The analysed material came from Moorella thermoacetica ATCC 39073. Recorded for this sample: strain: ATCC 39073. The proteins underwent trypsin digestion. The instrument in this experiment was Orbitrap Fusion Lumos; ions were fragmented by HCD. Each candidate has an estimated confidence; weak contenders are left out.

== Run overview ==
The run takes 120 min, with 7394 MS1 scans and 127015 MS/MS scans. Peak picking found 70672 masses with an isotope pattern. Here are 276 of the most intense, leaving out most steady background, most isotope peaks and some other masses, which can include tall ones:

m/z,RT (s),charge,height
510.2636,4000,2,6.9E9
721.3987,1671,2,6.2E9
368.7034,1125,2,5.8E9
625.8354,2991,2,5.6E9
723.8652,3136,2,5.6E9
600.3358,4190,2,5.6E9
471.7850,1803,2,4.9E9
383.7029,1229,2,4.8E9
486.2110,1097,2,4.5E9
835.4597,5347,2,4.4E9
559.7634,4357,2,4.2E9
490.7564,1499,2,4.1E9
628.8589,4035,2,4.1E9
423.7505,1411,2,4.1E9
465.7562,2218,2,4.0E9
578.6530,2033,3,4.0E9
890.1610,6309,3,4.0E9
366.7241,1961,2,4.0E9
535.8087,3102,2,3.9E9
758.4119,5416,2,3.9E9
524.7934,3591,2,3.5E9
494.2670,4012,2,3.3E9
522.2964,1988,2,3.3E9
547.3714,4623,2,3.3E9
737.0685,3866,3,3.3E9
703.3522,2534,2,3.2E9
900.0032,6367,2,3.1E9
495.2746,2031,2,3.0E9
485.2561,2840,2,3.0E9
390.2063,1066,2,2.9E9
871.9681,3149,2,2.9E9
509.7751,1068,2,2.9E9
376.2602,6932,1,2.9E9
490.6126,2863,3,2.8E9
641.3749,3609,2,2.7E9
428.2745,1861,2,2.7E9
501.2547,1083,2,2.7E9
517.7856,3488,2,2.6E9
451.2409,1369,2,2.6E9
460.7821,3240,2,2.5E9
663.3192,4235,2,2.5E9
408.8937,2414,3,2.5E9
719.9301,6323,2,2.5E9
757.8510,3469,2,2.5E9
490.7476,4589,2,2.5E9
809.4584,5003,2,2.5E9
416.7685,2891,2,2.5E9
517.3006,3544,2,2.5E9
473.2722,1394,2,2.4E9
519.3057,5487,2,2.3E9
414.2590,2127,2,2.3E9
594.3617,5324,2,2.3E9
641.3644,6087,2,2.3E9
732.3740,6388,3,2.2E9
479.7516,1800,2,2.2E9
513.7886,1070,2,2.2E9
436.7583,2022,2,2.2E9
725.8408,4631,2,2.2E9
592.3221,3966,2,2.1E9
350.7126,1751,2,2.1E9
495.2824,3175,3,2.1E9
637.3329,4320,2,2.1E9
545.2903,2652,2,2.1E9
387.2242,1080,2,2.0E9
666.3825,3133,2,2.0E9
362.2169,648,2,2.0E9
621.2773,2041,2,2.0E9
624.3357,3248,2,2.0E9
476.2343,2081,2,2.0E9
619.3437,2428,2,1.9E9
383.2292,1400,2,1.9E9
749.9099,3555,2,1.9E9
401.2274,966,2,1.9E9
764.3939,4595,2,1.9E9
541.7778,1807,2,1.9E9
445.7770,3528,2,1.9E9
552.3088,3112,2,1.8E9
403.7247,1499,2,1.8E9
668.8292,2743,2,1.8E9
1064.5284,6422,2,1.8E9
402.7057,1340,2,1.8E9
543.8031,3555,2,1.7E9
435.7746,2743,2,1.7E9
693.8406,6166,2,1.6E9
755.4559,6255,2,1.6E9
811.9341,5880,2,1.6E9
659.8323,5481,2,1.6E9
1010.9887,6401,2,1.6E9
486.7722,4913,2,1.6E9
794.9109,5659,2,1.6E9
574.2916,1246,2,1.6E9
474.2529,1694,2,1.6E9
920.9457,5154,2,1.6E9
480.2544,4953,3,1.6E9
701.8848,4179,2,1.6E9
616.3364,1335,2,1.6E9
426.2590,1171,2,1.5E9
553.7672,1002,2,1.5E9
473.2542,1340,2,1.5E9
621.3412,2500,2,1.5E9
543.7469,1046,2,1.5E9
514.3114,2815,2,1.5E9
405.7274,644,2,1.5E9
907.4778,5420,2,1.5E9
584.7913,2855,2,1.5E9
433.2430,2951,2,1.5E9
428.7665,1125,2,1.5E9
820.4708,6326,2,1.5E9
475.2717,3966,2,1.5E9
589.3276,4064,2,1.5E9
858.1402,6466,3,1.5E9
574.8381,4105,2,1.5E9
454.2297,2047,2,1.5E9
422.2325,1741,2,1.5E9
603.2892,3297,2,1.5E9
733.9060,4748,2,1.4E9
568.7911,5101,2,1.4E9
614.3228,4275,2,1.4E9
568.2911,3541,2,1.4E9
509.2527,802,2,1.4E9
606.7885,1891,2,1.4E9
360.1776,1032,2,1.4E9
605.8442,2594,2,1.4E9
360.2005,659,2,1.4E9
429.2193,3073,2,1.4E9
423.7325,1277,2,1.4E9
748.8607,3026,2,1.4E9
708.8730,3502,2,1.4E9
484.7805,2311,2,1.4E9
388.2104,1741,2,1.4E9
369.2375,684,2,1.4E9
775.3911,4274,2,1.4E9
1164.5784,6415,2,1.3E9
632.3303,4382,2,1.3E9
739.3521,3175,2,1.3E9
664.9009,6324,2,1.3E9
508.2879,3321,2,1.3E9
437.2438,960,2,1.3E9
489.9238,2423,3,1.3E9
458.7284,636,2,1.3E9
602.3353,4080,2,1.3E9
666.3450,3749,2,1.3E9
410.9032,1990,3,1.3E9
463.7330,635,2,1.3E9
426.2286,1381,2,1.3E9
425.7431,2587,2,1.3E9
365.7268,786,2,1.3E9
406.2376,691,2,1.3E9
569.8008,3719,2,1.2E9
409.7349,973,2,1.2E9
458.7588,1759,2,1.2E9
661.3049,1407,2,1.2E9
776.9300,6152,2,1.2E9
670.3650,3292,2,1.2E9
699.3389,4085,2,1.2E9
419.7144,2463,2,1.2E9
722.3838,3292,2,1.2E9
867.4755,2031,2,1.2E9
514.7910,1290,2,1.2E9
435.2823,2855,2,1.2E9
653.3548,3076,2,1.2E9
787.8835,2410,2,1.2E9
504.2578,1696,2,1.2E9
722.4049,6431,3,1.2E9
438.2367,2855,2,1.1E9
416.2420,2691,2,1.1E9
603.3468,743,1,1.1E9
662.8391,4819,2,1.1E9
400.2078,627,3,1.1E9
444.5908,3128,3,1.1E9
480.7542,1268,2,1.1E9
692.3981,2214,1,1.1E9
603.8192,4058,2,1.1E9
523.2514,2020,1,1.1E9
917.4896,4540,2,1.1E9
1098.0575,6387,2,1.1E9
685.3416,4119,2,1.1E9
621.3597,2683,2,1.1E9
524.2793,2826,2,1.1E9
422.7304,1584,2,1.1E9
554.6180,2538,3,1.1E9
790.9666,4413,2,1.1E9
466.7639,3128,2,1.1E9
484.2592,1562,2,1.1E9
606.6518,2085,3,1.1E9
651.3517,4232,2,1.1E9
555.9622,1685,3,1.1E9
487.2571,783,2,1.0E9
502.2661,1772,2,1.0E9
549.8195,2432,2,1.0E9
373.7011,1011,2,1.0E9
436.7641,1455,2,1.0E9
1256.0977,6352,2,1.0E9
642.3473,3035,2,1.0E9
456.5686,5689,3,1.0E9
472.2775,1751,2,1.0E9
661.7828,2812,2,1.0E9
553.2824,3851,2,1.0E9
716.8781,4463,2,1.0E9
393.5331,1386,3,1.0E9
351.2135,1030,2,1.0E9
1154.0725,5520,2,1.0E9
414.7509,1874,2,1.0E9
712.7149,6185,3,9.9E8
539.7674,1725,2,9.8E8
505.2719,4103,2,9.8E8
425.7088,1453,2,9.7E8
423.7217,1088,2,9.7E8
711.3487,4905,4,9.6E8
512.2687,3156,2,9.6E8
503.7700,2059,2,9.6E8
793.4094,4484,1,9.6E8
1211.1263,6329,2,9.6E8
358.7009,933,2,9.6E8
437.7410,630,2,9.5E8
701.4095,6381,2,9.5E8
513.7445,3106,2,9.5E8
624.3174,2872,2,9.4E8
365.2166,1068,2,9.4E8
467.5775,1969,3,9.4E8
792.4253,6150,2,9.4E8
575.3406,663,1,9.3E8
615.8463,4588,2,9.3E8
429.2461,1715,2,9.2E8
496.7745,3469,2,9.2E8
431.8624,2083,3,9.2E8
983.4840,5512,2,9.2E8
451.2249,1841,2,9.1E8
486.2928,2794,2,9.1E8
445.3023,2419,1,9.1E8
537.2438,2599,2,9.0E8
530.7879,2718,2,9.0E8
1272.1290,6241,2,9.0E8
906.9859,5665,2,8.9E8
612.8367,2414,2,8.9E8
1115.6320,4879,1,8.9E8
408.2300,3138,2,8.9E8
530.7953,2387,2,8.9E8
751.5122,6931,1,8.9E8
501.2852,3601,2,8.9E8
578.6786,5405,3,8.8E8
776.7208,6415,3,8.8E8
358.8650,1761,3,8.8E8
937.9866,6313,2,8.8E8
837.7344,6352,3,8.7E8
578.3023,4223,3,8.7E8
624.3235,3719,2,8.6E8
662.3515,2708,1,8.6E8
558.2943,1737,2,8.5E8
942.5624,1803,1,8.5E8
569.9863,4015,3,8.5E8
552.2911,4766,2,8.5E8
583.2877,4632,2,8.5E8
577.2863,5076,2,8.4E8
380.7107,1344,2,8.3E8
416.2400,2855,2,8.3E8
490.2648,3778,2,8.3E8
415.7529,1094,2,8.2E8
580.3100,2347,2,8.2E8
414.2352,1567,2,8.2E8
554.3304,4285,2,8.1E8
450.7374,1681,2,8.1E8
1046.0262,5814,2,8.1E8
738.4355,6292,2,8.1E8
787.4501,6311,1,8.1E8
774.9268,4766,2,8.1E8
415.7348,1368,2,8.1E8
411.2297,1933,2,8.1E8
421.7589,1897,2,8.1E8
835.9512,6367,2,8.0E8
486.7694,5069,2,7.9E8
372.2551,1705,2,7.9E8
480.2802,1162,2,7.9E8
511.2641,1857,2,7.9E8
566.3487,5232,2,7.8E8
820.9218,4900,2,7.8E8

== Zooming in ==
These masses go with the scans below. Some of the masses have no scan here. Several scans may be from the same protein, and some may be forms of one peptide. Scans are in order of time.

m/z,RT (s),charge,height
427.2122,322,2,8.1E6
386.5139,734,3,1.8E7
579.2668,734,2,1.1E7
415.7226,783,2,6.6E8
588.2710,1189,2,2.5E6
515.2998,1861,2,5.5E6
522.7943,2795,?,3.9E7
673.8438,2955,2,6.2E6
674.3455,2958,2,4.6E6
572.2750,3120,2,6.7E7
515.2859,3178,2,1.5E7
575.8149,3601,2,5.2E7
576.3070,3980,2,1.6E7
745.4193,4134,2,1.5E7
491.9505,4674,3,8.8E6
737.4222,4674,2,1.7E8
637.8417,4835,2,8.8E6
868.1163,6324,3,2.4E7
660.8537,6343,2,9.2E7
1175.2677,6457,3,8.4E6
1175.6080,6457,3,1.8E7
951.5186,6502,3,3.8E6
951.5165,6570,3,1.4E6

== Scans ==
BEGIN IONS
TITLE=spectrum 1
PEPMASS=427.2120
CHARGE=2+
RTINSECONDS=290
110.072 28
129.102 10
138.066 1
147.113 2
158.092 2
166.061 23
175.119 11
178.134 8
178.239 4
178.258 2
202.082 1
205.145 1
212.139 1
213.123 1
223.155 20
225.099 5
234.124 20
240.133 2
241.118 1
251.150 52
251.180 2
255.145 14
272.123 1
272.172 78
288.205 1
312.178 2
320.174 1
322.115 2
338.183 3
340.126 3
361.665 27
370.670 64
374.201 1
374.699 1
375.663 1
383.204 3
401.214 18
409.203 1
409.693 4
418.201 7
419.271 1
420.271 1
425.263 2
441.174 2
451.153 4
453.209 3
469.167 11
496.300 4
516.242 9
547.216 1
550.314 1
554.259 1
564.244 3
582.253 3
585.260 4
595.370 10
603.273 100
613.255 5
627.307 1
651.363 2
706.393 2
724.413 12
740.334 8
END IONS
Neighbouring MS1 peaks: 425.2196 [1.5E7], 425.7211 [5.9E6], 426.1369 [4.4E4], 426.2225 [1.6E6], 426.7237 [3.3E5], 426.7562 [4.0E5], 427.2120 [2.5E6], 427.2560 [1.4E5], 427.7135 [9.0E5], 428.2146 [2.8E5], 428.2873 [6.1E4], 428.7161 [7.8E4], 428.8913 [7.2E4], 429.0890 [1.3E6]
Ions assigned: 175.119 [y(1)], 272.172 [y(2)], 401.214 [y(3)], 516.242 [y(4)], 603.273 [y(5)], 740.334 [y(6)], 370.670 [y(6) 2+], 251.150 [b(2)], 338.183 [b(3)], 453.209 [b(4)], 582.253 [b(5)], 158.092 [y(1)-NH3], 255.145 [y(2)-NH3], 383.204 [y(3)-H2O], 585.260 [y(5)-H2O], 361.665 [y(6)-H2O 2+], 320.174 [b(3)-H2O], 564.244 [b(5)-H2O], 223.155 [a(2)], 554.259 [a(5)], 225.099 [int. HS], 322.115 [int. HSD-H2O], 340.126 [int. HSD], 469.167 [int. HSDE], 110.072 [immonium H]
Candidate: LHSDEPR (prob. 0.99)
From: DNA-directed RNA polymerase subunit alpha (rpoA, Q2RFS6)
Likely also present: KEVAHLR, charge 2, m/z 426.76; its peaks: 288.205 [y(2)], 425.263 [y(3)], 496.300 [y(4)], 595.370 [y(5)], 724.413 [y(6)]

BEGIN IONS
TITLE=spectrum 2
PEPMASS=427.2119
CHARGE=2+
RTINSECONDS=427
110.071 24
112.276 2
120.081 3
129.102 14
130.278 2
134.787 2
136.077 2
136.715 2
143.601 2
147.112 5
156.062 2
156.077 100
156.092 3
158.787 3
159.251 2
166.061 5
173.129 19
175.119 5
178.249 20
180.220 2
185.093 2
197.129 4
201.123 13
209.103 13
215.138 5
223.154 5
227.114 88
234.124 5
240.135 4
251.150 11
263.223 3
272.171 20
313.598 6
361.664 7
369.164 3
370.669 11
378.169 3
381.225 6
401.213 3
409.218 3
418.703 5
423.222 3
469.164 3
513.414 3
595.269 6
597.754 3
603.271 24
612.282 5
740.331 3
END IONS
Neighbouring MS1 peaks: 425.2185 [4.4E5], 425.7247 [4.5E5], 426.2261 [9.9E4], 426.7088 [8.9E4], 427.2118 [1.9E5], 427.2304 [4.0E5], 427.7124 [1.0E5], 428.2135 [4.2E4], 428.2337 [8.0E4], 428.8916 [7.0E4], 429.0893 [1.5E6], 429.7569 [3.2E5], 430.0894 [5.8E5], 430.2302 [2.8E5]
The same precursor as scan 1, but 2 min later. Recurring here: scan 1's b(2), y(1), y(2), y(3), y(5), y(6) and y(6) 2+.
Ions assigned: 175.119 [y(1)], 272.171 [y(2)], 401.213 [y(3)], 603.271 [y(5)], 740.331 [y(6)], 370.669 [y(6) 2+], 251.150 [b(2)], 361.664 [y(6)-H2O 2+], 223.154 [a(2)], 469.164 [int. HSDE], 110.071 [immonium H]
Candidate: LHSDEPR (prob. 0.98)
From: DNA-directed RNA polymerase subunit alpha (rpoA, Q2RFS6)

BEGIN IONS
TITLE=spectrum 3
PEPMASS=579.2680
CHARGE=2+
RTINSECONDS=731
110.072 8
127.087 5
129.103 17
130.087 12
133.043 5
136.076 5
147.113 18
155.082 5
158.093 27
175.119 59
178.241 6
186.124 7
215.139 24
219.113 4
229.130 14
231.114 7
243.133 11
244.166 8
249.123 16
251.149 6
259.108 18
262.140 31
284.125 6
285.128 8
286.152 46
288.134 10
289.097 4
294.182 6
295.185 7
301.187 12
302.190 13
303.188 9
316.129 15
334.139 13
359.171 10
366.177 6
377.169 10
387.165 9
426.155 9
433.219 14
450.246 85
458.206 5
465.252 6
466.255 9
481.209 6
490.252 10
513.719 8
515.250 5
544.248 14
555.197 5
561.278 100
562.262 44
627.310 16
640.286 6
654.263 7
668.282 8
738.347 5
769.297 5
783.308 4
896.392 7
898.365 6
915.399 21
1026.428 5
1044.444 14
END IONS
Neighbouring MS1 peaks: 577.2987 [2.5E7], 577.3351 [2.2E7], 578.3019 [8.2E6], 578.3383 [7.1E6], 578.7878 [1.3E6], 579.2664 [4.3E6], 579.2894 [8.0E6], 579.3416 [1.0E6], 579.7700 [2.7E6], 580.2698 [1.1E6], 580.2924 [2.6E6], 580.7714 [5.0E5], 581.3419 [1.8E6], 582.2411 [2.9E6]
Ions assigned: 147.113 [y(1)], 262.140 [y(2)], 377.169 [y(3)], 490.252 [y(4)], 627.310 [y(5)], 915.399 [y(7)], 458.206 [y(7) 2+], 1044.444 [y(8)], 243.133 [b(2)], 668.282 [b(5)], 896.392 [b(7)], 129.103 [y(1)-H2O], 130.087 [y(1)-NH3], 738.347 [y(6)-NH3], 1026.428 [y(8)-H2O], 513.719 [y(8)-H2O 2+], 215.139 [a(2)], 640.286 [a(5)], 366.177 [int. HLD], 426.155 [int. C[Carbamidomethyl]QH], 555.197 [int. EC[Carbamidomethyl]QH], 110.072 [immonium H], 133.043 [immonium C(cam)]
Candidate: IEC[Carbamidomethyl]QHLDDK (prob. 0.99)
From: DNA-directed RNA polymerase subunit alpha (rpoA, Q2RFS6)

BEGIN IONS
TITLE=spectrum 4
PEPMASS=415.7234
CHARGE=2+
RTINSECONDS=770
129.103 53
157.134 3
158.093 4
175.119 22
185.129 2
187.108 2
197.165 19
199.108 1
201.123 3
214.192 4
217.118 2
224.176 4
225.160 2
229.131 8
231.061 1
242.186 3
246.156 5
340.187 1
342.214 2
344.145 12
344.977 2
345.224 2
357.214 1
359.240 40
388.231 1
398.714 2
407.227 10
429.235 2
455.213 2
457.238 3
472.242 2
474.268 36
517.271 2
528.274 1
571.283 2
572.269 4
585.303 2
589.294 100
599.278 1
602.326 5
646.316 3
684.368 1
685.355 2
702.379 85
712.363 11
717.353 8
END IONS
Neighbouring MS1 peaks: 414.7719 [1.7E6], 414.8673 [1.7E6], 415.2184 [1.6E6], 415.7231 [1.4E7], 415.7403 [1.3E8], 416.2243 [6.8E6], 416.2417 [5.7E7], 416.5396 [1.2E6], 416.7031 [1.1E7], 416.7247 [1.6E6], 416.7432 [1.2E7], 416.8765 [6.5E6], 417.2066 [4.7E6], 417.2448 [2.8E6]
Ions assigned: 175.119 [y(1)], 246.156 [y(2)], 359.240 [y(3)], 474.268 [y(4)], 589.294 [y(5)], 646.316 [y(6)], 717.353 [y(7)], 185.129 [b(2)], 158.093 [y(1)-NH3], 229.131 [y(2)-NH3], 342.214 [y(3)-NH3], 457.238 [y(4)-NH3], 571.283 [y(5)-H2O], 572.269 [y(5)-NH3], 157.134 [a(2)], 231.061 [int. DD], 344.145 [int. DDL]
Candidate: LAGDDLAR (prob. 0.60); alternatively LADGDLAR (prob. 0.15)

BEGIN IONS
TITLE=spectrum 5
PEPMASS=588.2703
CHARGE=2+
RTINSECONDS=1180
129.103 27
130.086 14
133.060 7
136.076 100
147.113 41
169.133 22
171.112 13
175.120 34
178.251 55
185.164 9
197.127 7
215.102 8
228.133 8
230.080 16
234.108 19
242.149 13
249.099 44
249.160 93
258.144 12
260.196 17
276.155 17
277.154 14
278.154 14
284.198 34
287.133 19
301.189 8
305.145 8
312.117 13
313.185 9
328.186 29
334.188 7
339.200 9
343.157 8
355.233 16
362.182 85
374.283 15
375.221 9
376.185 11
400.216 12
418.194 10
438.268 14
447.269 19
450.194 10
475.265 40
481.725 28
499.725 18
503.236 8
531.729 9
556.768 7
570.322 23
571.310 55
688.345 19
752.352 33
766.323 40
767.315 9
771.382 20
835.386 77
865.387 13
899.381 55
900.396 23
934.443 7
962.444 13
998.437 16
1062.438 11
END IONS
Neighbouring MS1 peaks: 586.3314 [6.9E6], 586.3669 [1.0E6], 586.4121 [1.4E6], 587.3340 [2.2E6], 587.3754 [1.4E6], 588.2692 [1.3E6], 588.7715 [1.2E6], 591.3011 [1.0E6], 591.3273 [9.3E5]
Ions assigned: 147.113 [y(1)], 276.155 [y(2)], 375.221 [y(3)], 752.352 [y(6)], 899.381 [y(7)], 450.194 [y(7) 2+], 1062.438 [y(8)], 531.729 [y(8) 2+], 277.154 [b(2)], 900.396 [b(7)], 129.103 [y(1)-H2O], 130.086 [y(1)-NH3], 258.144 [y(2)-H2O], 688.345 [y(6)-CH4SO], 835.386 [y(7)-CH4SO], 418.194 [y(7)-CH4SO 2+], 499.725 [y(8)-CH4SO 2+], 249.160 [a(2)], 136.076 [immonium Y]
Candidate: LYM[Oxidation]EM[Oxidation]TVEK (prob. 0.99)
From: DNA-directed RNA polymerase subunit alpha (rpoA, Q2RFS6)

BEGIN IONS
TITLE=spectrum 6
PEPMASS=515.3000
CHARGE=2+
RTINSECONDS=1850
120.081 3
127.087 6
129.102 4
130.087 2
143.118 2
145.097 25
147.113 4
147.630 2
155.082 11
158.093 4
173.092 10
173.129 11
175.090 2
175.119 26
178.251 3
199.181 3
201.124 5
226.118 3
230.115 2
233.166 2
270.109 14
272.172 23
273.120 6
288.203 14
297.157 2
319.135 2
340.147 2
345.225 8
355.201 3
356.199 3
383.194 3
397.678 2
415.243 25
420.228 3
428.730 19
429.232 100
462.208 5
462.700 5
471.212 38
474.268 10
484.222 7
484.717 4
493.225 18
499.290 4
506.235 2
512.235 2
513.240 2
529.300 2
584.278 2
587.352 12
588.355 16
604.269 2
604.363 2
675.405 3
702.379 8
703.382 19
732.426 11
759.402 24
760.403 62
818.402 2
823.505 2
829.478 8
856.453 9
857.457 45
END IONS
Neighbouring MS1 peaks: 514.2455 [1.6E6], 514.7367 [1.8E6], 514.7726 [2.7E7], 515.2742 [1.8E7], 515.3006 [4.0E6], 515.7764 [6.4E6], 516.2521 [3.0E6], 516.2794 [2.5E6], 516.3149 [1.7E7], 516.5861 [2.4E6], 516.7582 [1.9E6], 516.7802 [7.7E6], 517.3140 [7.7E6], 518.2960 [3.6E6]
Ions assigned: 147.113 [y(1)], 604.363 [y(6)], 675.405 [y(7)], 732.426 [y(8)], 829.478 [y(9)], 415.243 [y(9) 2+], 201.124 [b(2)], 355.201 [b(4)], 129.102 [y(1)-H2O], 130.087 [y(1)-NH3], 173.129 [a(2)]
Candidate: SLPGAAVTSVK (prob. 0.75)
From: DNA-directed RNA polymerase subunit alpha (rpoA, Q2RFS6), if the peptide is right

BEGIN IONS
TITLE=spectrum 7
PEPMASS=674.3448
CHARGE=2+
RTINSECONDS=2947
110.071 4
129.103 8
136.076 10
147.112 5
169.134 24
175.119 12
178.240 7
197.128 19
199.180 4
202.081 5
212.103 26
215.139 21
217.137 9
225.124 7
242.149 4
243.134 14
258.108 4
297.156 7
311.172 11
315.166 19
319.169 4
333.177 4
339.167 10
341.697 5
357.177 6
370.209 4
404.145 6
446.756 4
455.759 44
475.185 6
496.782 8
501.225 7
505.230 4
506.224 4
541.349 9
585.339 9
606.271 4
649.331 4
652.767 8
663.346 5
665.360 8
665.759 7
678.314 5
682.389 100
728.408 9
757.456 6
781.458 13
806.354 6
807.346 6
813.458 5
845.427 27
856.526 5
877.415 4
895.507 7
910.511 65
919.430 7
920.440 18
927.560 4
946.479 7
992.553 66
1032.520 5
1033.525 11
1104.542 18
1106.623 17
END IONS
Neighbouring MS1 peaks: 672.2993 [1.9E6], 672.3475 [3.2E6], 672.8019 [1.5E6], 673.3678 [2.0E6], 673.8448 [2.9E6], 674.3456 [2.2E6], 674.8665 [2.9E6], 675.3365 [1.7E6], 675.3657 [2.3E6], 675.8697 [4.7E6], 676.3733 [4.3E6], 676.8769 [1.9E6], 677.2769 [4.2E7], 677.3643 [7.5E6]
Ions assigned: 147.112 [y(1)], 333.177 [y(3)], 505.230 [y(5)], 606.271 [y(6)], 806.354 [y(8)], 919.430 [y(9)], 1032.520 [y(10)], 202.081 [b(2)], 315.166 [b(3)], 129.103 [y(1)-H2O], 297.156 [b(3)-H2O], 920.440 [y(9) 13C], 1033.525 [y(10) 13C]
Candidate: NSLIIEATGDADK at M+1 (prob. 0.90)
From: Acetolactate synthase small subunit (Moth_2257, Q2RG95)

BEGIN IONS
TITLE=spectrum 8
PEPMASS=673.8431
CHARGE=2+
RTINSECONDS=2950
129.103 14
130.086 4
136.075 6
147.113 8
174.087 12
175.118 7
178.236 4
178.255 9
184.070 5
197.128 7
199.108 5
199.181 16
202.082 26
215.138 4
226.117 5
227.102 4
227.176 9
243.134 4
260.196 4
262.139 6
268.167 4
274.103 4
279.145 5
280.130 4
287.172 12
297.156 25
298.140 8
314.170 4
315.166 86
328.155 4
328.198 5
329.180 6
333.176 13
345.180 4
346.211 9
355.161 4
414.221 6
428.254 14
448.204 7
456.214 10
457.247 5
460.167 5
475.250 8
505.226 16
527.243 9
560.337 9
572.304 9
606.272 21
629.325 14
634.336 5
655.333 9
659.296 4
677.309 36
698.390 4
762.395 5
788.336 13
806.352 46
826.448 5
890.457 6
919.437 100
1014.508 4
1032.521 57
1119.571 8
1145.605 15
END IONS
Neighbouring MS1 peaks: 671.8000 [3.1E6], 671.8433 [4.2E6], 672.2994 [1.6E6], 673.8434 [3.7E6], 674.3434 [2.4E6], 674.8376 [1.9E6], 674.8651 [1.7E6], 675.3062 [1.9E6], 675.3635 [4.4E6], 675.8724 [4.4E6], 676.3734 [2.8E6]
Ions assigned: 147.113 [y(1)], 262.139 [y(2)], 333.176 [y(3)], 448.204 [y(4)], 505.226 [y(5)], 606.272 [y(6)], 677.309 [y(7)], 806.352 [y(8)], 919.437 [y(9)], 1032.521 [y(10)], 1145.605 [y(11)], 202.082 [b(2)], 315.166 [b(3)], 428.254 [b(4)], 1014.508 [b(10)], 129.103 [y(1)-H2O], 130.086 [y(1)-NH3], 659.296 [y(7)-H2O], 788.336 [y(8)-H2O], 184.070 [b(2)-H2O], 297.156 [b(3)-H2O], 298.140 [b(3)-NH3], 174.087 [a(2)], 287.172 [a(3)], 199.181 [int. LI-CO], 215.138 [int. IE-CO], 227.176 [int. LI], 243.134 [int. IE], 274.103 [int. TGD], 314.170 [int. IEA]
Candidate: NSLIIEATGDADK (prob. 0.99)
From: Acetolactate synthase small subunit (Moth_2257, Q2RG95)

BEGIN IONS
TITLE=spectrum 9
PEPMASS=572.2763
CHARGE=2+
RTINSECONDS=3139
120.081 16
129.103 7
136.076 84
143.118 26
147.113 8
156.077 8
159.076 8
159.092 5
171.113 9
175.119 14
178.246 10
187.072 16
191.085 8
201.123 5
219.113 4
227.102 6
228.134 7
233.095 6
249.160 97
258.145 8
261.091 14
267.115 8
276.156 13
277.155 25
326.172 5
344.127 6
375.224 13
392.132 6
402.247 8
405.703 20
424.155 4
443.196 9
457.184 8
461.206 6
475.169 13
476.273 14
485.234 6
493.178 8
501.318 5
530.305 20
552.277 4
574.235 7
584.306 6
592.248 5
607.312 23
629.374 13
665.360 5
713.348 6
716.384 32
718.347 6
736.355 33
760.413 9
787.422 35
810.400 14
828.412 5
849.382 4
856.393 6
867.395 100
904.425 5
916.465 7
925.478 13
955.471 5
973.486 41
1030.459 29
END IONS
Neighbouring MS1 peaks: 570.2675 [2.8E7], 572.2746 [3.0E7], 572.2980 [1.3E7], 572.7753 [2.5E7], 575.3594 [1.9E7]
Relative to scan 5, the neutral mass is about 31.99 Da lighter. Shared peaks include that scan's b(2), y(1), y(2) and y(3). Shifted by that mass: scan 5's y(7) to 867.395, y(8) to 1030.459.
Ions assigned: 147.113 [y(1)], 276.156 [y(2)], 375.224 [y(3)], 476.273 [y(4)], 607.312 [y(5)], 736.355 [y(6)], 867.395 [y(7)], 1030.459 [y(8)], 277.155 [b(2)], 129.103 [y(1)-H2O], 258.145 [y(2)-H2O], 718.347 [y(6)-H2O], 849.382 [y(7)-H2O], 249.160 [a(2)], 201.123 [int. TV], 233.095 [int. MT], 261.091 [int. ME], 392.132 [int. MEM], 424.155 [int. YME], 461.206 [int. EMTV], 493.178 [int. MEMT], 136.076 [immonium Y]
Candidate: LYMEMTVEK (prob. 0.99)
From: DNA-directed RNA polymerase subunit alpha (rpoA, Q2RFS6)
Likely also present: GLGEAWQQVR, charge 2, m/z 572.30; its peaks: 171.113 [b(2)], 175.119 [y(1)], 228.134 [b(3)], 402.247 [y(3)], 530.305 [y(4)], 716.384 [y(5)], 787.422 [y(6)], 916.465 [y(7)], 973.486 [y(8)]

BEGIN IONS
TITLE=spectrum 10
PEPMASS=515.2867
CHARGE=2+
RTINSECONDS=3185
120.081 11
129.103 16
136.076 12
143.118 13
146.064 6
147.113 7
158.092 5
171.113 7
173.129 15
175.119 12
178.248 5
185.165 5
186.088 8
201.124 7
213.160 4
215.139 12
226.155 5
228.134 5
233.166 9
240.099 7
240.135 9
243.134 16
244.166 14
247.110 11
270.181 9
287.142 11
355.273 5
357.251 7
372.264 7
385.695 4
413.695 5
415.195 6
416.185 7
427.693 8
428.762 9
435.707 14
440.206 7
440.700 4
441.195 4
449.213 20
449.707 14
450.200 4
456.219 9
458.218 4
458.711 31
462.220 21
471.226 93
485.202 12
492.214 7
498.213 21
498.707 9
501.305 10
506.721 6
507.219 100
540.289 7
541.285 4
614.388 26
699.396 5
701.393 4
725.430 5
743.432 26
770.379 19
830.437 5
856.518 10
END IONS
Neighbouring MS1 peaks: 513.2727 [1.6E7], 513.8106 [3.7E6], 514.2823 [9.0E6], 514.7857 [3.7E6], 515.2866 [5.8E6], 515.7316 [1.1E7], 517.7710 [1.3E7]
Ions assigned: 147.113 [y(1)], 244.166 [y(2)], 372.264 [y(3)], 501.305 [y(4)], 614.388 [y(5)], 743.432 [y(6)], 856.518 [y(7)], 428.762 [y(7) 2+], 287.142 [b(2)], 416.185 [b(3)], 129.103 [y(1)-H2O], 226.155 [y(2)-H2O], 725.430 [y(6)-H2O], 146.064 [a(1)]
Candidate: [Acetyl]-MLEIEKPK (prob. 0.99)
From: DNA-directed RNA polymerase subunit alpha (rpoA, Q2RFS6)

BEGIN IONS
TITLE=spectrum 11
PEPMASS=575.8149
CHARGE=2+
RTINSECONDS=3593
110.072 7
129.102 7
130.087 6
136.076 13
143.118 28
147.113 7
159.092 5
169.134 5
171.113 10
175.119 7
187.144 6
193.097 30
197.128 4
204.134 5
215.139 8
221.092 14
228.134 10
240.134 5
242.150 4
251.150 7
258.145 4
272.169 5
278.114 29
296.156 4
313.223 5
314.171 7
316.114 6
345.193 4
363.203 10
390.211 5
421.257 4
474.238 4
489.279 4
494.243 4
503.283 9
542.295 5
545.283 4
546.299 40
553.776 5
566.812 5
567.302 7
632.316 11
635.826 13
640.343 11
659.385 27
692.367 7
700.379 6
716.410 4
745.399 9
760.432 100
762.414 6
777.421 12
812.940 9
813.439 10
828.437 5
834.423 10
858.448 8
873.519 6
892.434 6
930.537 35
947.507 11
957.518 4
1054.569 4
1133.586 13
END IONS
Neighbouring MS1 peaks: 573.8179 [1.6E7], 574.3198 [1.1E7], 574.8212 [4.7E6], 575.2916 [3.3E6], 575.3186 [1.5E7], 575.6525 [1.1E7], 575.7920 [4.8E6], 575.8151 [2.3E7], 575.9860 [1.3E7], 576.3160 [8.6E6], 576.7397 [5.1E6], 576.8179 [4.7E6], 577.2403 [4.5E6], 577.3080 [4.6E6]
Ions assigned: 175.119 [y(1)], 489.279 [y(4)], 546.299 [y(5)], 659.385 [y(6)], 760.432 [y(7)], 873.519 [y(8)], 930.537 [y(9)], 221.092 [b(2)], 278.114 [b(3)], 474.238 [b(5)-H2O], 193.097 [a(2)], 566.812 [prec-H2O 2+], 567.302 [prec-NH3 2+], 187.144 [int. IT-CO], 197.128 [int. IT-H2O], 215.139 [int. IT], 136.076 [immonium Y]
Candidate: GYGITLGNSLR (prob. 0.99)
From: DNA-directed RNA polymerase subunit alpha (rpoA, Q2RFS6)
Likely also present: VAGILHWLGHHGGLEK, charge 3, m/z 575.32; its peaks: 147.113 [y(1)], 171.113 [b(2)], 228.134 [b(3)], 503.283 [y(5)], 640.343 [y(6)], 834.423 [y(8)], 947.507 [y(9)], 1133.586 [y(10)]

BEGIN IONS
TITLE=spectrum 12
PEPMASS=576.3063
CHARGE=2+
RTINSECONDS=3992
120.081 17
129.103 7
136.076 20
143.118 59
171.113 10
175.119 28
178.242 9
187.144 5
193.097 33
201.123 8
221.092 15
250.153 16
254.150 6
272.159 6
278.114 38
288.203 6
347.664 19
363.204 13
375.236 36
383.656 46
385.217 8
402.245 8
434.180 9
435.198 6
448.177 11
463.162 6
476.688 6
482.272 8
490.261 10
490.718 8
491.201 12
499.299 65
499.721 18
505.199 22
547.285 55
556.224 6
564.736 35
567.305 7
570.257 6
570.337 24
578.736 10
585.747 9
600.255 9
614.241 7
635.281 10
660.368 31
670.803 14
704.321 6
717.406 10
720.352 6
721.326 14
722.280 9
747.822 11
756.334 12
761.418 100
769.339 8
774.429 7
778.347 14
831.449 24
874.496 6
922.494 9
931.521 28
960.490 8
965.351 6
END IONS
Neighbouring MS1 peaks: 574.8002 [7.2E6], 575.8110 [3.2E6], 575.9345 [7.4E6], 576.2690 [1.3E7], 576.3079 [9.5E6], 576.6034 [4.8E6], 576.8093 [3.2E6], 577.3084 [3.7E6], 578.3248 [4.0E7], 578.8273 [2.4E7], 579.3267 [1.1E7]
Compared with scan 11, the neutral mass is about 0.98 Da heavier. The peaks in common include that scan's b(2), b(3) and y(1). Moved by the same mass: that scan's y(4) to 490.261, y(5) to 547.285, y(6) to 660.368, y(7) to 761.418, y(8) to 874.496.
Ions assigned: 175.119 [y(1)], 288.203 [y(2)], 375.236 [y(3)], 490.261 [y(4)], 547.285 [y(5)], 660.368 [y(6)], 761.418 [y(7)], 874.496 [y(8)], 931.521 [y(9)], 221.092 [b(2)], 278.114 [b(3)], 193.097 [a(2)], 567.305 [prec-H2O 2+], 254.150 [int. GIT-H2O], 272.159 [int. GIT], 136.076 [immonium Y]
Candidate: GYGITLGN[Deamidated]SLR (prob. 0.99)
From: DNA-directed RNA polymerase subunit alpha (rpoA, Q2RFS6)

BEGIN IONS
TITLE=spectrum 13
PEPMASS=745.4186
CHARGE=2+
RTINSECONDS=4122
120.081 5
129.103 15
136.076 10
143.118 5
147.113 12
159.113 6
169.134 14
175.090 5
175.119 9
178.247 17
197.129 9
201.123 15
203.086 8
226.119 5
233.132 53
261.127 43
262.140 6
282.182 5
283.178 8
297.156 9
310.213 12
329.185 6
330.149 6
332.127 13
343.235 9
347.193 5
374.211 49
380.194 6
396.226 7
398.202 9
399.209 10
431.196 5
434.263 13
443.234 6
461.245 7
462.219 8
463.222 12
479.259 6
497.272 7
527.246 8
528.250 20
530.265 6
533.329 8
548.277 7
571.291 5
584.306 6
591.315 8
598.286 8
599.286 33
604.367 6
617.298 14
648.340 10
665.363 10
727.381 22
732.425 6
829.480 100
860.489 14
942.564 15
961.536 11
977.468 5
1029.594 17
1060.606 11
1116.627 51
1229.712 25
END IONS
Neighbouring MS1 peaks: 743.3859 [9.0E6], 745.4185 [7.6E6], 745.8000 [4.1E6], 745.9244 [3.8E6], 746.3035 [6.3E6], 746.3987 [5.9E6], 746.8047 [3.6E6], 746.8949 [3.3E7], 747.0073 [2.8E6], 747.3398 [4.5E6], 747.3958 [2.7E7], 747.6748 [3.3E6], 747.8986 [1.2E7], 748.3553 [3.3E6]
Ions assigned: 147.113 [y(1)], 434.263 [y(4)], 533.329 [y(5)], 604.367 [y(6)], 732.425 [y(8)], 829.480 [y(9)], 942.564 [y(10)], 1029.594 [y(11)], 1116.627 [y(12)], 1229.712 [y(13)], 261.127 [b(2)], 374.211 [b(3)], 461.245 [b(4)], 548.277 [b(5)], 129.103 [y(1)-H2O], 197.129 [b(2)-CH4SO], 310.213 [b(3)-CH4SO], 443.234 [b(4)-H2O], 530.265 [b(5)-H2O], 233.132 [a(2)], 201.123 [int. LS], 226.119 [int. PGA], 297.156 [int. PGAA], 396.226 [int. PGAAV], 497.272 [int. PGAAVT]
Candidate: M[Oxidation]LLSSLPGAAVTSVK (prob. 0.99)
From: DNA-directed RNA polymerase subunit alpha (rpoA, Q2RFS6)
Likely also present: MAEVVTPYGTVPVK, charge 2, m/z 745.90; its peaks: 203.086 [b(2)], 332.127 [b(3)], 343.235 [y(3)], 431.196 [b(4)], 860.489 [y(8)], 961.536 [y(9)], 1060.606 [y(10)]

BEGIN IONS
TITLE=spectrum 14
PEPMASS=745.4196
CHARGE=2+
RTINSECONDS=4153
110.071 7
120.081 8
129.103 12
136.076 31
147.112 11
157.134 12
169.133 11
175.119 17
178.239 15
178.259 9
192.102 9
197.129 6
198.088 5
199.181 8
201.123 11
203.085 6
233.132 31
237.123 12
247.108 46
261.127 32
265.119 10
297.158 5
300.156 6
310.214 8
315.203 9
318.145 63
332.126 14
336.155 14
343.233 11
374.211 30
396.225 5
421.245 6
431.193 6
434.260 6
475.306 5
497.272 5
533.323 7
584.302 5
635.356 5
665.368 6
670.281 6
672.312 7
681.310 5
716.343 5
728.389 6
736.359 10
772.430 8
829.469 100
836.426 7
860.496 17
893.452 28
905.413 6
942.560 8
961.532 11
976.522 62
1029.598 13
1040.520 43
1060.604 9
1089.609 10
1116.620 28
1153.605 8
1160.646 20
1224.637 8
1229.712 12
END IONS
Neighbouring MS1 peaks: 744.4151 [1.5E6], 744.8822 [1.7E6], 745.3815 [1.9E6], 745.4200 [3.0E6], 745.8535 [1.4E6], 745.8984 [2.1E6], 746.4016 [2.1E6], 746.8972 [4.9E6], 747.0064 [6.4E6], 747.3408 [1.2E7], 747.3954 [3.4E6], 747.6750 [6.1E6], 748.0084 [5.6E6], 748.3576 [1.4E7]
The same precursor as scan 13. Shared peaks include that scan's y(1), y(4), y(5), y(9), y(10), y(11), y(12) and y(13).
Ions assigned: 147.112 [y(1)], 434.260 [y(4)], 533.323 [y(5)], 829.469 [y(9)], 942.560 [y(10)], 1029.598 [y(11)], 1116.620 [y(12)], 1229.712 [y(13)], 261.127 [b(2)], 374.211 [b(3)], 129.103 [y(1)-H2O], 315.203 [y(3)-H2O], 197.129 [b(2)-CH4SO], 310.214 [b(3)-CH4SO], 233.132 [a(2)], 297.158 [int. PGAA], 396.225 [int. PGAAV], 497.272 [int. PGAAVT]
Candidate: M[Oxidation]LLSSLPGAAVTSVK (prob. 0.99)
From: DNA-directed RNA polymerase subunit alpha (rpoA, Q2RFS6)
Likely also present: YTAIFGSNIM[Oxidation]VTR, charge 2, m/z 744.88; its peaks: 175.119 [y(1)], 265.119 [b(2)], 336.155 [b(3)], 635.356 [y(5)], 836.426 [y(7)], 893.452 [y(8)], 1040.520 [y(9)], 1153.605 [y(10)], 1224.637 [y(11)]

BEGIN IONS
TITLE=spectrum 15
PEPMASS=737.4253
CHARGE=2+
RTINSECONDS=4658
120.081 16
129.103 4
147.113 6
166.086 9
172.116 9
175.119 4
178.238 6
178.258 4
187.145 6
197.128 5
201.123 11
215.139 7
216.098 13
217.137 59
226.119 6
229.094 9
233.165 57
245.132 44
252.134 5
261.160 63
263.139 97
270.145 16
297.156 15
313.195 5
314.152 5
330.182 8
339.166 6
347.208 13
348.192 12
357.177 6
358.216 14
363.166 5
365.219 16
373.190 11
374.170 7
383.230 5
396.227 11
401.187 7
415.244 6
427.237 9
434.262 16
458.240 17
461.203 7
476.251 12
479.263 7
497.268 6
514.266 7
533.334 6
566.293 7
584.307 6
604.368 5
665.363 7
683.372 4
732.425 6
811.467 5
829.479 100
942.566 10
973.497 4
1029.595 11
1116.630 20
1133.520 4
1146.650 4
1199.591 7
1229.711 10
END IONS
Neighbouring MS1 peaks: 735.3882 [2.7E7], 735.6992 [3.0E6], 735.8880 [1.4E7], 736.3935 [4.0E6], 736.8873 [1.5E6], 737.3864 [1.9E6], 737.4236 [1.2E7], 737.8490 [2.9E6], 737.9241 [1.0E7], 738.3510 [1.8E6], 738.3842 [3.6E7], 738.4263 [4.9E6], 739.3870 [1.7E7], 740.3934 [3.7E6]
Relative to scan 13, this peptide measures about 15.99 Da lighter. Recurring here: that scan's y(5), y(6), y(8), y(9), y(10), y(11), y(12) and y(13). Moved by the same mass: that scan's b(3) to 358.216.
Ions assigned: 147.113 [y(1)], 434.262 [y(4)], 533.334 [y(5)], 604.368 [y(6)], 732.425 [y(8)], 829.479 [y(9)], 415.244 [y(9) 2+], 942.566 [y(10)], 1029.595 [y(11)], 1116.630 [y(12)], 1229.711 [y(13)], 245.132 [b(2)], 358.216 [b(3)], 129.103 [y(1)-H2O], 811.467 [y(9)-H2O], 427.237 [b(4)-H2O], 514.266 [b(5)-H2O], 217.137 [a(2)], 226.119 [int. PGA], 297.156 [int. PGAA], 396.227 [int. PGAAV]
Candidate: MLLSSLPGAAVTSVK (prob. 0.99)
From: DNA-directed RNA polymerase subunit alpha (rpoA, Q2RFS6)

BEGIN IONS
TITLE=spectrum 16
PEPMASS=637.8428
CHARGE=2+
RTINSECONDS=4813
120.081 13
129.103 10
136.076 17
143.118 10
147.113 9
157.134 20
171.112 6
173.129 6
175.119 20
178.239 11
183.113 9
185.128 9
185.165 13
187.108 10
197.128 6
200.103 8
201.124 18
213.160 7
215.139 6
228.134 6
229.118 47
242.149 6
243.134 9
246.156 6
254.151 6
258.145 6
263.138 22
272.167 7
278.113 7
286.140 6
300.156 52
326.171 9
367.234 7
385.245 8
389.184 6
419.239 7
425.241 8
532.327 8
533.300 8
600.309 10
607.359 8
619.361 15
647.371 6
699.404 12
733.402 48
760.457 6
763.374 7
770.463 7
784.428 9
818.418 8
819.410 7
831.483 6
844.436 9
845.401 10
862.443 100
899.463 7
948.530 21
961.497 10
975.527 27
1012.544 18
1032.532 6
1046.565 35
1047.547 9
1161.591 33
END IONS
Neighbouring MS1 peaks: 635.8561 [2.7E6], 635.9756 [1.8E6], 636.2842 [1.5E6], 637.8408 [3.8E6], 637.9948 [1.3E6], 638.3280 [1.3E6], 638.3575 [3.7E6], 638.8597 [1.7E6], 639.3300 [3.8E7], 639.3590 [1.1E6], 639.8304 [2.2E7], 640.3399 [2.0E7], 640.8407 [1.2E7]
Ions assigned: 263.138 [y(2)], 419.239 [y(3)], 532.327 [y(4)], 619.361 [y(5)], 733.402 [y(6)], 862.443 [y(7)], 975.527 [y(8)], 1046.565 [y(9)], 1161.591 [y(10)], 229.118 [b(2)], 300.156 [b(3)], 1012.544 [b(9)], 844.436 [y(7)-H2O], 201.124 [a(2)], 157.134 [int. AI-CO], 185.128 [int. AI], 215.139 [int. IE-CO], 243.134 [int. IE], 120.081 [immonium F]
Candidate: IDAIENSLRPF (prob. 0.99)
From: Acetolactate synthase small subunit (Moth_2257, Q2RG95)

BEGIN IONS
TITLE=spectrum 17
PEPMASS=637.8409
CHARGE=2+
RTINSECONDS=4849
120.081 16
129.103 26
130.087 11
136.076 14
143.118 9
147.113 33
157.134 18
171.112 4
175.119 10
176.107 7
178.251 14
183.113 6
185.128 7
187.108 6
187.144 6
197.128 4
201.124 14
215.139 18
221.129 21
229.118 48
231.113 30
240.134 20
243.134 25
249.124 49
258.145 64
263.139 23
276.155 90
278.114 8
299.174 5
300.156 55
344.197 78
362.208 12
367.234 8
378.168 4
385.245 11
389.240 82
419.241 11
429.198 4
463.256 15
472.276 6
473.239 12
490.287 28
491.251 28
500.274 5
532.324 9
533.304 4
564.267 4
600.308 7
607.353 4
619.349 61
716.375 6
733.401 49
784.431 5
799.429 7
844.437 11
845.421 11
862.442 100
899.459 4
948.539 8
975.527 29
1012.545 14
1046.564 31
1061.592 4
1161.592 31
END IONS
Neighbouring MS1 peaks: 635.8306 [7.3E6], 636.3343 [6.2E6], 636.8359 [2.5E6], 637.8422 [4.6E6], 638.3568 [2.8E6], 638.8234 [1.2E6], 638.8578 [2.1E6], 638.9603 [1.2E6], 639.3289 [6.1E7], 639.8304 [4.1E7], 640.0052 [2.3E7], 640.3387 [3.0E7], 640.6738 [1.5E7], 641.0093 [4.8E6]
The same precursor as scan 16. Recurring here: that scan's y(2), y(3), y(4), y(6), y(7), y(8), y(9) and y(10).
Ions assigned: 263.139 [y(2)], 419.241 [y(3)], 532.324 [y(4)], 733.401 [y(6)], 862.442 [y(7)], 975.527 [y(8)], 1046.564 [y(9)], 1161.592 [y(10)], 229.118 [b(2)], 300.156 [b(3)], 1012.545 [b(9)], 716.375 [y(6)-NH3], 844.437 [y(7)-H2O], 845.421 [y(7)-NH3], 201.124 [a(2)], 429.198 [int. DAIE], 120.081 [immonium F]
Candidate: IDAIENSLRPF (prob. 0.99)
From: Acetolactate synthase small subunit (Moth_2257, Q2RG95)

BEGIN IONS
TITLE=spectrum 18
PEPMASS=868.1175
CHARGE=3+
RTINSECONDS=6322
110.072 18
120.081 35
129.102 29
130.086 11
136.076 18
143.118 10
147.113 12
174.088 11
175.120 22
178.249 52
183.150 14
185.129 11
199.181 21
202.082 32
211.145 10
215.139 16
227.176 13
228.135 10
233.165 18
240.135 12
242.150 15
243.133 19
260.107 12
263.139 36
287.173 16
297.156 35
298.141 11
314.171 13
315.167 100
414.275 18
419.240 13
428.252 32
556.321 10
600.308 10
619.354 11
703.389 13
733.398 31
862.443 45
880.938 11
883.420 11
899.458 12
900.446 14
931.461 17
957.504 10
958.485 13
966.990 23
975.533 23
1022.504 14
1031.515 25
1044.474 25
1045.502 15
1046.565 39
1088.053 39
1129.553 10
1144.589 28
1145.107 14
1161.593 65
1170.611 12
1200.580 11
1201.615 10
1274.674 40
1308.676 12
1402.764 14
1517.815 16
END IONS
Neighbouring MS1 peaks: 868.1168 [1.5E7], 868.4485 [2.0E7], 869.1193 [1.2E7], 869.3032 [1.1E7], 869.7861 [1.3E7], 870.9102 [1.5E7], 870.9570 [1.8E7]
Compared with scan 8, this peptide measures about 1255.66 Da heavier. Shared peaks include scan 8's b(2), b(3) and b(4). Moved by the same mass: that scan's y(1) to 1402.764 (y(12) here), y(2) to 1517.815 (y(13) here).
Ions assigned: 263.139 [y(2)], 419.240 [y(3)], 619.354 [y(5)], 733.398 [y(6)], 862.443 [y(7)], 975.533 [y(8)], 1046.565 [y(9)], 1161.593 [y(10)], 1274.674 [y(11)], 1402.764 [y(12)], 1517.815 [y(13)], 880.938 [y(16) 2+], 931.461 [y(17) 2+], 966.990 [y(18) 2+], 1031.515 [y(19) 2+], 1088.053 [y(20) 2+], 1144.589 [y(21) 2+], 202.082 [b(2)], 315.167 [b(3)], 428.252 [b(4)], 1200.580 [b(12)], 1170.611 [b(22) 2+], 957.504 [y(8)-H2O], 958.485 [y(8)-NH3], 1022.504 [y(19)-H2O 2+], 297.156 [b(3)-H2O], 298.141 [b(3)-NH3], 174.088 [a(2)], 287.173 [a(3)], 185.129 [int. AI], 199.181 [int. LI-CO], 215.139 [int. IE-CO], 227.176 [int. LI], 243.133 [int. IE], 314.171 [int. IEA], 120.081 [immonium F]
Candidate: NSLIIEATGDADKIDAIENSLRPF (prob. 0.99)
From: Acetolactate synthase small subunit (Moth_2257, Q2RG95)

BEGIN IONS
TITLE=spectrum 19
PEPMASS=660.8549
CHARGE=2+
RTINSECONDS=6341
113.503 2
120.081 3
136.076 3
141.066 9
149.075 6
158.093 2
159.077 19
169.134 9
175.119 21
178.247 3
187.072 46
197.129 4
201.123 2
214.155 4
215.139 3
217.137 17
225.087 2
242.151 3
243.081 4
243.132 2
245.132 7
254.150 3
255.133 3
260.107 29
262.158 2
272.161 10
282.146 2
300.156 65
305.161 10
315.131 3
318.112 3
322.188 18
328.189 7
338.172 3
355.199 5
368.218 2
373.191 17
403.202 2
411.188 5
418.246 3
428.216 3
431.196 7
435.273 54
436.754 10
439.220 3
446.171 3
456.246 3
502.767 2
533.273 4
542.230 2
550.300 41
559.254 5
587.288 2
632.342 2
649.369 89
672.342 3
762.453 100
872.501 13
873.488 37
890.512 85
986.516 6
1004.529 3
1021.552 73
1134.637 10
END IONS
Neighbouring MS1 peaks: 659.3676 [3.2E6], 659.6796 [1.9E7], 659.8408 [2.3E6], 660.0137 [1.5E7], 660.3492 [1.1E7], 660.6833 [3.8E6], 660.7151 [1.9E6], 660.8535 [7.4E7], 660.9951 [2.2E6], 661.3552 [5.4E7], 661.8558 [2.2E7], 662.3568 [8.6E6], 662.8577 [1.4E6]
Ions assigned: 175.119 [y(1)], 322.188 [y(2)], 435.273 [y(3)], 550.300 [y(4)], 649.369 [y(5)], 762.453 [y(6)], 890.512 [y(7)], 1021.552 [y(8)], 1134.637 [y(9)], 632.342 [y(10) 2+], 187.072 [b(2)], 300.156 [b(3)], 431.196 [b(4)], 559.254 [b(5)], 672.342 [b(6)], 158.093 [y(1)-NH3], 305.161 [y(2)-NH3], 418.246 [y(3)-NH3], 533.273 [y(4)-NH3], 872.501 [y(7)-H2O], 873.488 [y(7)-NH3], 436.754 [y(7)-H2O 2+], 1004.529 [y(8)-NH3], 502.767 [y(8)-NH3 2+], 282.146 [b(3)-H2O], 542.230 [b(5)-NH3], 159.077 [a(2)], 272.161 [a(3)], 403.202 [a(4)], 214.155 [int. QI-CO], 215.139 [int. EI-CO], 217.137 [int. IM-CO], 242.151 [int. QI], 243.132 [int. EI], 245.132 [int. IM], 260.107 [int. MQ], 328.189 [int. IVD], 373.191 [int. IMQ], 456.246 [int. QIVD], 120.081 [immonium F]
Candidate: GEIMQIVDIFR (prob. 0.99)
From: Acetolactate synthase small subunit (Moth_2257, Q2RG95)

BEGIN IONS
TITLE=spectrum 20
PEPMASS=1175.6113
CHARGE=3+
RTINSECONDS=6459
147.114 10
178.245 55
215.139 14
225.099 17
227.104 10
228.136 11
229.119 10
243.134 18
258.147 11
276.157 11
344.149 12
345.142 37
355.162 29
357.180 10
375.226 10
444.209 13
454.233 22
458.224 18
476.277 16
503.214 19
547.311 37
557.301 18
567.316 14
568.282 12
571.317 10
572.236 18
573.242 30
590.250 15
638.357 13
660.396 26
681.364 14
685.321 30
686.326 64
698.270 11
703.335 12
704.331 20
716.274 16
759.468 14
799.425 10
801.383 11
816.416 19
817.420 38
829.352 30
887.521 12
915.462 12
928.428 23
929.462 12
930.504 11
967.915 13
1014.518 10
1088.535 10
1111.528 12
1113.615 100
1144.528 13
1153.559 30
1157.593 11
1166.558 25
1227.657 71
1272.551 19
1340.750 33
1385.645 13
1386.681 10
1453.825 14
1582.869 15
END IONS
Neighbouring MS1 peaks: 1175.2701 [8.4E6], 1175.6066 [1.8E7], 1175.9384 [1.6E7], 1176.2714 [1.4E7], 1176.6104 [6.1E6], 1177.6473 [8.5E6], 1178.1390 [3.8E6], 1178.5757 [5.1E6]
Ions assigned: 147.114 [y(1)], 276.157 [y(2)], 375.226 [y(3)], 476.277 [y(4)], 547.311 [y(5)], 660.396 [y(6)], 759.468 [y(7)], 887.521 [y(8)], 1113.615 [y(10)], 557.301 [y(10) 2+], 1227.657 [y(11)], 1340.750 [y(12)], 1453.825 [y(13)], 1582.869 [y(14)], 243.134 [b(2)], 829.352 [b(8)], 928.428 [b(9)], 1272.551 [b(13)], 1385.645 [b(14)], 258.147 [y(2)-H2O], 215.139 [a(2)], 345.142 [int. TAGD], 355.162 [int. PEQ], 357.180 [int. EQV], 454.233 [int. LNPE], 567.316 [int. PEQVI]
Candidate: IEADDEGVVTAGDIITGADVEILNPEQVIATVEK at M+1 (prob. 0.90)
From: DNA-directed RNA polymerase subunit alpha (rpoA, Q2RFS6)

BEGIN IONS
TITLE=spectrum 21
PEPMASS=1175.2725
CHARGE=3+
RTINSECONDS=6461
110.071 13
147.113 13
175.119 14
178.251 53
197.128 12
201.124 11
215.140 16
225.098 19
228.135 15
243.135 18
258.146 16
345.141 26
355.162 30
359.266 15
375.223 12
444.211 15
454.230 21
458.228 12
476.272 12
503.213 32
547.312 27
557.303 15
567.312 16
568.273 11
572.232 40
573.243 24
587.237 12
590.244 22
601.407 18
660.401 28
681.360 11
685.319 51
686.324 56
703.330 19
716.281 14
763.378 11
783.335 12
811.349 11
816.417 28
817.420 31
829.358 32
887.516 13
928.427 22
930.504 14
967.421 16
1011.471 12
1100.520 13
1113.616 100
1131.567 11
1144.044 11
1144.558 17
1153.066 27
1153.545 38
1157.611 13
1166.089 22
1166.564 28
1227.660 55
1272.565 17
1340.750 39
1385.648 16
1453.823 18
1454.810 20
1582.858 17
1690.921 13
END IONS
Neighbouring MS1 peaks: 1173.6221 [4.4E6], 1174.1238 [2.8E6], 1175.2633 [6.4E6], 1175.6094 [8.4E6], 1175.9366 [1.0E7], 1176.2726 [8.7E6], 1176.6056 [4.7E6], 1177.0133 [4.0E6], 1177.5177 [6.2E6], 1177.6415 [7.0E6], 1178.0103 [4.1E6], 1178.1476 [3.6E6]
Ions assigned: 147.113 [y(1)], 375.223 [y(3)], 476.272 [y(4)], 547.312 [y(5)], 660.401 [y(6)], 887.516 [y(8)], 1113.616 [y(10)], 557.303 [y(10) 2+], 1227.660 [y(11)], 1340.750 [y(12)], 1453.823 [y(13)], 1582.858 [y(14)], 243.135 [b(2)], 829.358 [b(8)], 928.427 [b(9)], 1100.520 [b(11)], 1272.565 [b(13)], 1385.648 [b(14)], 258.146 [y(2)-H2O], 811.349 [b(8)-H2O], 1011.471 [b(10)-H2O], 215.140 [a(2)], 345.141 [int. TAGD], 355.162 [int. PEQ], 454.230 [int. LNPE], 567.312 [int. PEQVI]
Candidate: IEADDEGVVTAGDIITGADVEILNPEQVIATVEK (prob. 0.99)
From: DNA-directed RNA polymerase subunit alpha (rpoA, Q2RFS6)

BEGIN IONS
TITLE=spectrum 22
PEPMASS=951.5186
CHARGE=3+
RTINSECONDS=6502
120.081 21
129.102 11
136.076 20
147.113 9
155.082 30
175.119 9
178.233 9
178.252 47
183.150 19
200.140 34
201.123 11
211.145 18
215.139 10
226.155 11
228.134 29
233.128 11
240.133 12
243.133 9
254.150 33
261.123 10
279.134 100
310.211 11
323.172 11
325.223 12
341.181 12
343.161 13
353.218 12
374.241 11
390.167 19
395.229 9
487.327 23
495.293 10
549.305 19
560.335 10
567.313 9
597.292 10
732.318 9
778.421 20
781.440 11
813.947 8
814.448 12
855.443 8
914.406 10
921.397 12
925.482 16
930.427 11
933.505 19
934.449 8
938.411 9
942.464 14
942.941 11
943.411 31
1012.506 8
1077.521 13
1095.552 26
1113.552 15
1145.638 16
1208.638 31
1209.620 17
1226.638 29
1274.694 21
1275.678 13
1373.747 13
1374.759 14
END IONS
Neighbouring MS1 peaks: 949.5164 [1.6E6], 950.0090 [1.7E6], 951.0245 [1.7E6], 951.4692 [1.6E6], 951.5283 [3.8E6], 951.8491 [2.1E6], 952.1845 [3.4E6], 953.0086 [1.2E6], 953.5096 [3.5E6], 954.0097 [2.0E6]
Ions assigned: 147.113 [y(1)], 374.241 [y(3)], 487.327 [y(4)], 1145.638 [y(10)], 1274.694 [y(11)], 1373.747 [y(12)], 813.947 [y(15) 2+], 243.133 [b(2)], 778.421 [b(7)], 925.482 [b(8)], 1012.506 [b(9)], 1113.552 [b(10)], 1226.638 [b(11)], 129.102 [y(1)-H2O], 1095.552 [b(10)-H2O], 1208.638 [b(11)-H2O], 215.139 [a(2)], 254.150 [int. PGV], 353.218 [int. PGVV], 120.081 [immonium F], 814.448 [y(15) 2+ 13C], 1374.759 [y(12) 13C]
Candidate: IEGVLHEFSTIPGVVEDTTDIILNIK (prob. 0.90)
From: DNA-directed RNA polymerase subunit alpha (rpoA, Q2RFS6)

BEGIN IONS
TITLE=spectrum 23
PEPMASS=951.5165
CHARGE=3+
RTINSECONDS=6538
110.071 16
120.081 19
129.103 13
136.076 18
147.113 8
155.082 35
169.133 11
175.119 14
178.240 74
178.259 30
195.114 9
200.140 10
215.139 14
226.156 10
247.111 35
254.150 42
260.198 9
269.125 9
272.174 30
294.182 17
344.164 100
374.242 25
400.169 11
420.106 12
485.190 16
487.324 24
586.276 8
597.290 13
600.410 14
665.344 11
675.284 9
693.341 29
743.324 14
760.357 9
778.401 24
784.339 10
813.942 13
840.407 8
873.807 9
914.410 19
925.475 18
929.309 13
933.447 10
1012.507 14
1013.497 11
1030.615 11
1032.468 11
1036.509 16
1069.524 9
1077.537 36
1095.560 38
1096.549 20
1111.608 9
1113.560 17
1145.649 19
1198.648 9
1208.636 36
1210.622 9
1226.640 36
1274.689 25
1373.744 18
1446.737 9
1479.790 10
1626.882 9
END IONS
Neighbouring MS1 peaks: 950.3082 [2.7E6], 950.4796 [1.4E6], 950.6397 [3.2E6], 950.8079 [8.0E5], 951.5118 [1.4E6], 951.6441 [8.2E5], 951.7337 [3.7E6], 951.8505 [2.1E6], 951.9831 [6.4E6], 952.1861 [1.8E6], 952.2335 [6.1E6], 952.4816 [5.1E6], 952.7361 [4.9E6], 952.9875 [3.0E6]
The same precursor as scan 22. The peaks in common include that scan's b(11), y(1), y(3), y(4), y(10), y(11), y(12) and y(15) 2+.
Ions assigned: 147.113 [y(1)], 260.198 [y(2)], 374.242 [y(3)], 487.324 [y(4)], 600.410 [y(5)], 1030.615 [y(9)], 1145.649 [y(10)], 1274.689 [y(11)], 1373.744 [y(12)], 1626.882 [y(15)], 813.942 [y(15) 2+], 778.401 [b(7)], 925.475 [b(8)], 1012.507 [b(9)], 1113.560 [b(10)], 1226.640 [b(11)], 1479.790 [b(14)], 129.103 [y(1)-H2O], 1095.560 [b(10)-H2O], 1208.636 [b(11)-H2O], 215.139 [a(2)], 1198.648 [a(11)], 254.150 [int. PGV], 597.290 [int. PGVVED], 110.071 [immonium H], 120.081 [immonium F]
Candidate: IEGVLHEFSTIPGVVEDTTDIILNIK (prob. 0.99)
From: DNA-directed RNA polymerase subunit alpha (rpoA, Q2RFS6)

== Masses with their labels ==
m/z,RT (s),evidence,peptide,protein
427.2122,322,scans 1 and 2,LHSDEPR,rpoA
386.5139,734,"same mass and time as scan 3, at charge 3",IEC[Carbamidomethyl]QHLDDK,rpoA
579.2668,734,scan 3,IEC[Carbamidomethyl]QHLDDK,rpoA
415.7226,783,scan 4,LAGDDLAR (uncertain),-
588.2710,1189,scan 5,LYM[Oxidation]EM[Oxidation]TVEK,rpoA
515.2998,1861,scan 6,SLPGAAVTSVK (uncertain),"rpoA, if the peptide is right"
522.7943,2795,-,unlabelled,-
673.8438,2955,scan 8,NSLIIEATGDADK,Acetolactate synthase small subunit (Q2RG95)
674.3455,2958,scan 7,NSLIIEATGDADK at M+1,Acetolactate synthase small subunit (Q2RG95)
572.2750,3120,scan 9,LYMEMTVEK,rpoA
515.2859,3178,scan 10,[Acetyl]-MLEIEKPK,rpoA
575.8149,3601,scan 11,GYGITLGNSLR,rpoA
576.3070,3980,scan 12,GYGITLGN[Deamidated]SLR,rpoA
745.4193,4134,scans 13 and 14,M[Oxidation]LLSSLPGAAVTSVK,rpoA
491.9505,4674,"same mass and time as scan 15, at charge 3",MLLSSLPGAAVTSVK,rpoA
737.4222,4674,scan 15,MLLSSLPGAAVTSVK,rpoA
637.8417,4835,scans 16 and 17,IDAIENSLRPF,Acetolactate synthase small subunit (Q2RG95)
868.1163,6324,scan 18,NSLIIEATGDADKIDAIENSLRPF,Acetolactate synthase small subunit (Q2RG95)
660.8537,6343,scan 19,GEIMQIVDIFR,Acetolactate synthase small subunit (Q2RG95)
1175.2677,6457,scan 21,IEADDEGVVTAGDIITGADVEILNPEQVIATVEK,rpoA
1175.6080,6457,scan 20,IEADDEGVVTAGDIITGADVEILNPEQVIATVEK at M+1,rpoA
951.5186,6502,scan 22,IEGVLHEFSTIPGVVEDTTDIILNIK,rpoA
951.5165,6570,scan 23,IEGVLHEFSTIPGVVEDTTDIILNIK,rpoA

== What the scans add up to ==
- Scans 1, 2, 3, 5, 9, 10, 11, 12, 13, 14, 15, 20, 21, 22 and 23: 8 peptides of DNA-directed RNA polymerase subunit alpha (rpoA, Q2RFS6). These scans cover residues 1-17, 29-39, 41-81, 87-93, 97-130 and 134-142 of its 313 residues. Scan 6 may belong here too.
- Scans 7, 8, 16, 17, 18 and 19: 4 peptides of Acetolactate synthase small subunit (Moth_2257, Q2RG95). These scans cover residues 99-109 and 118-141 of its 172 residues.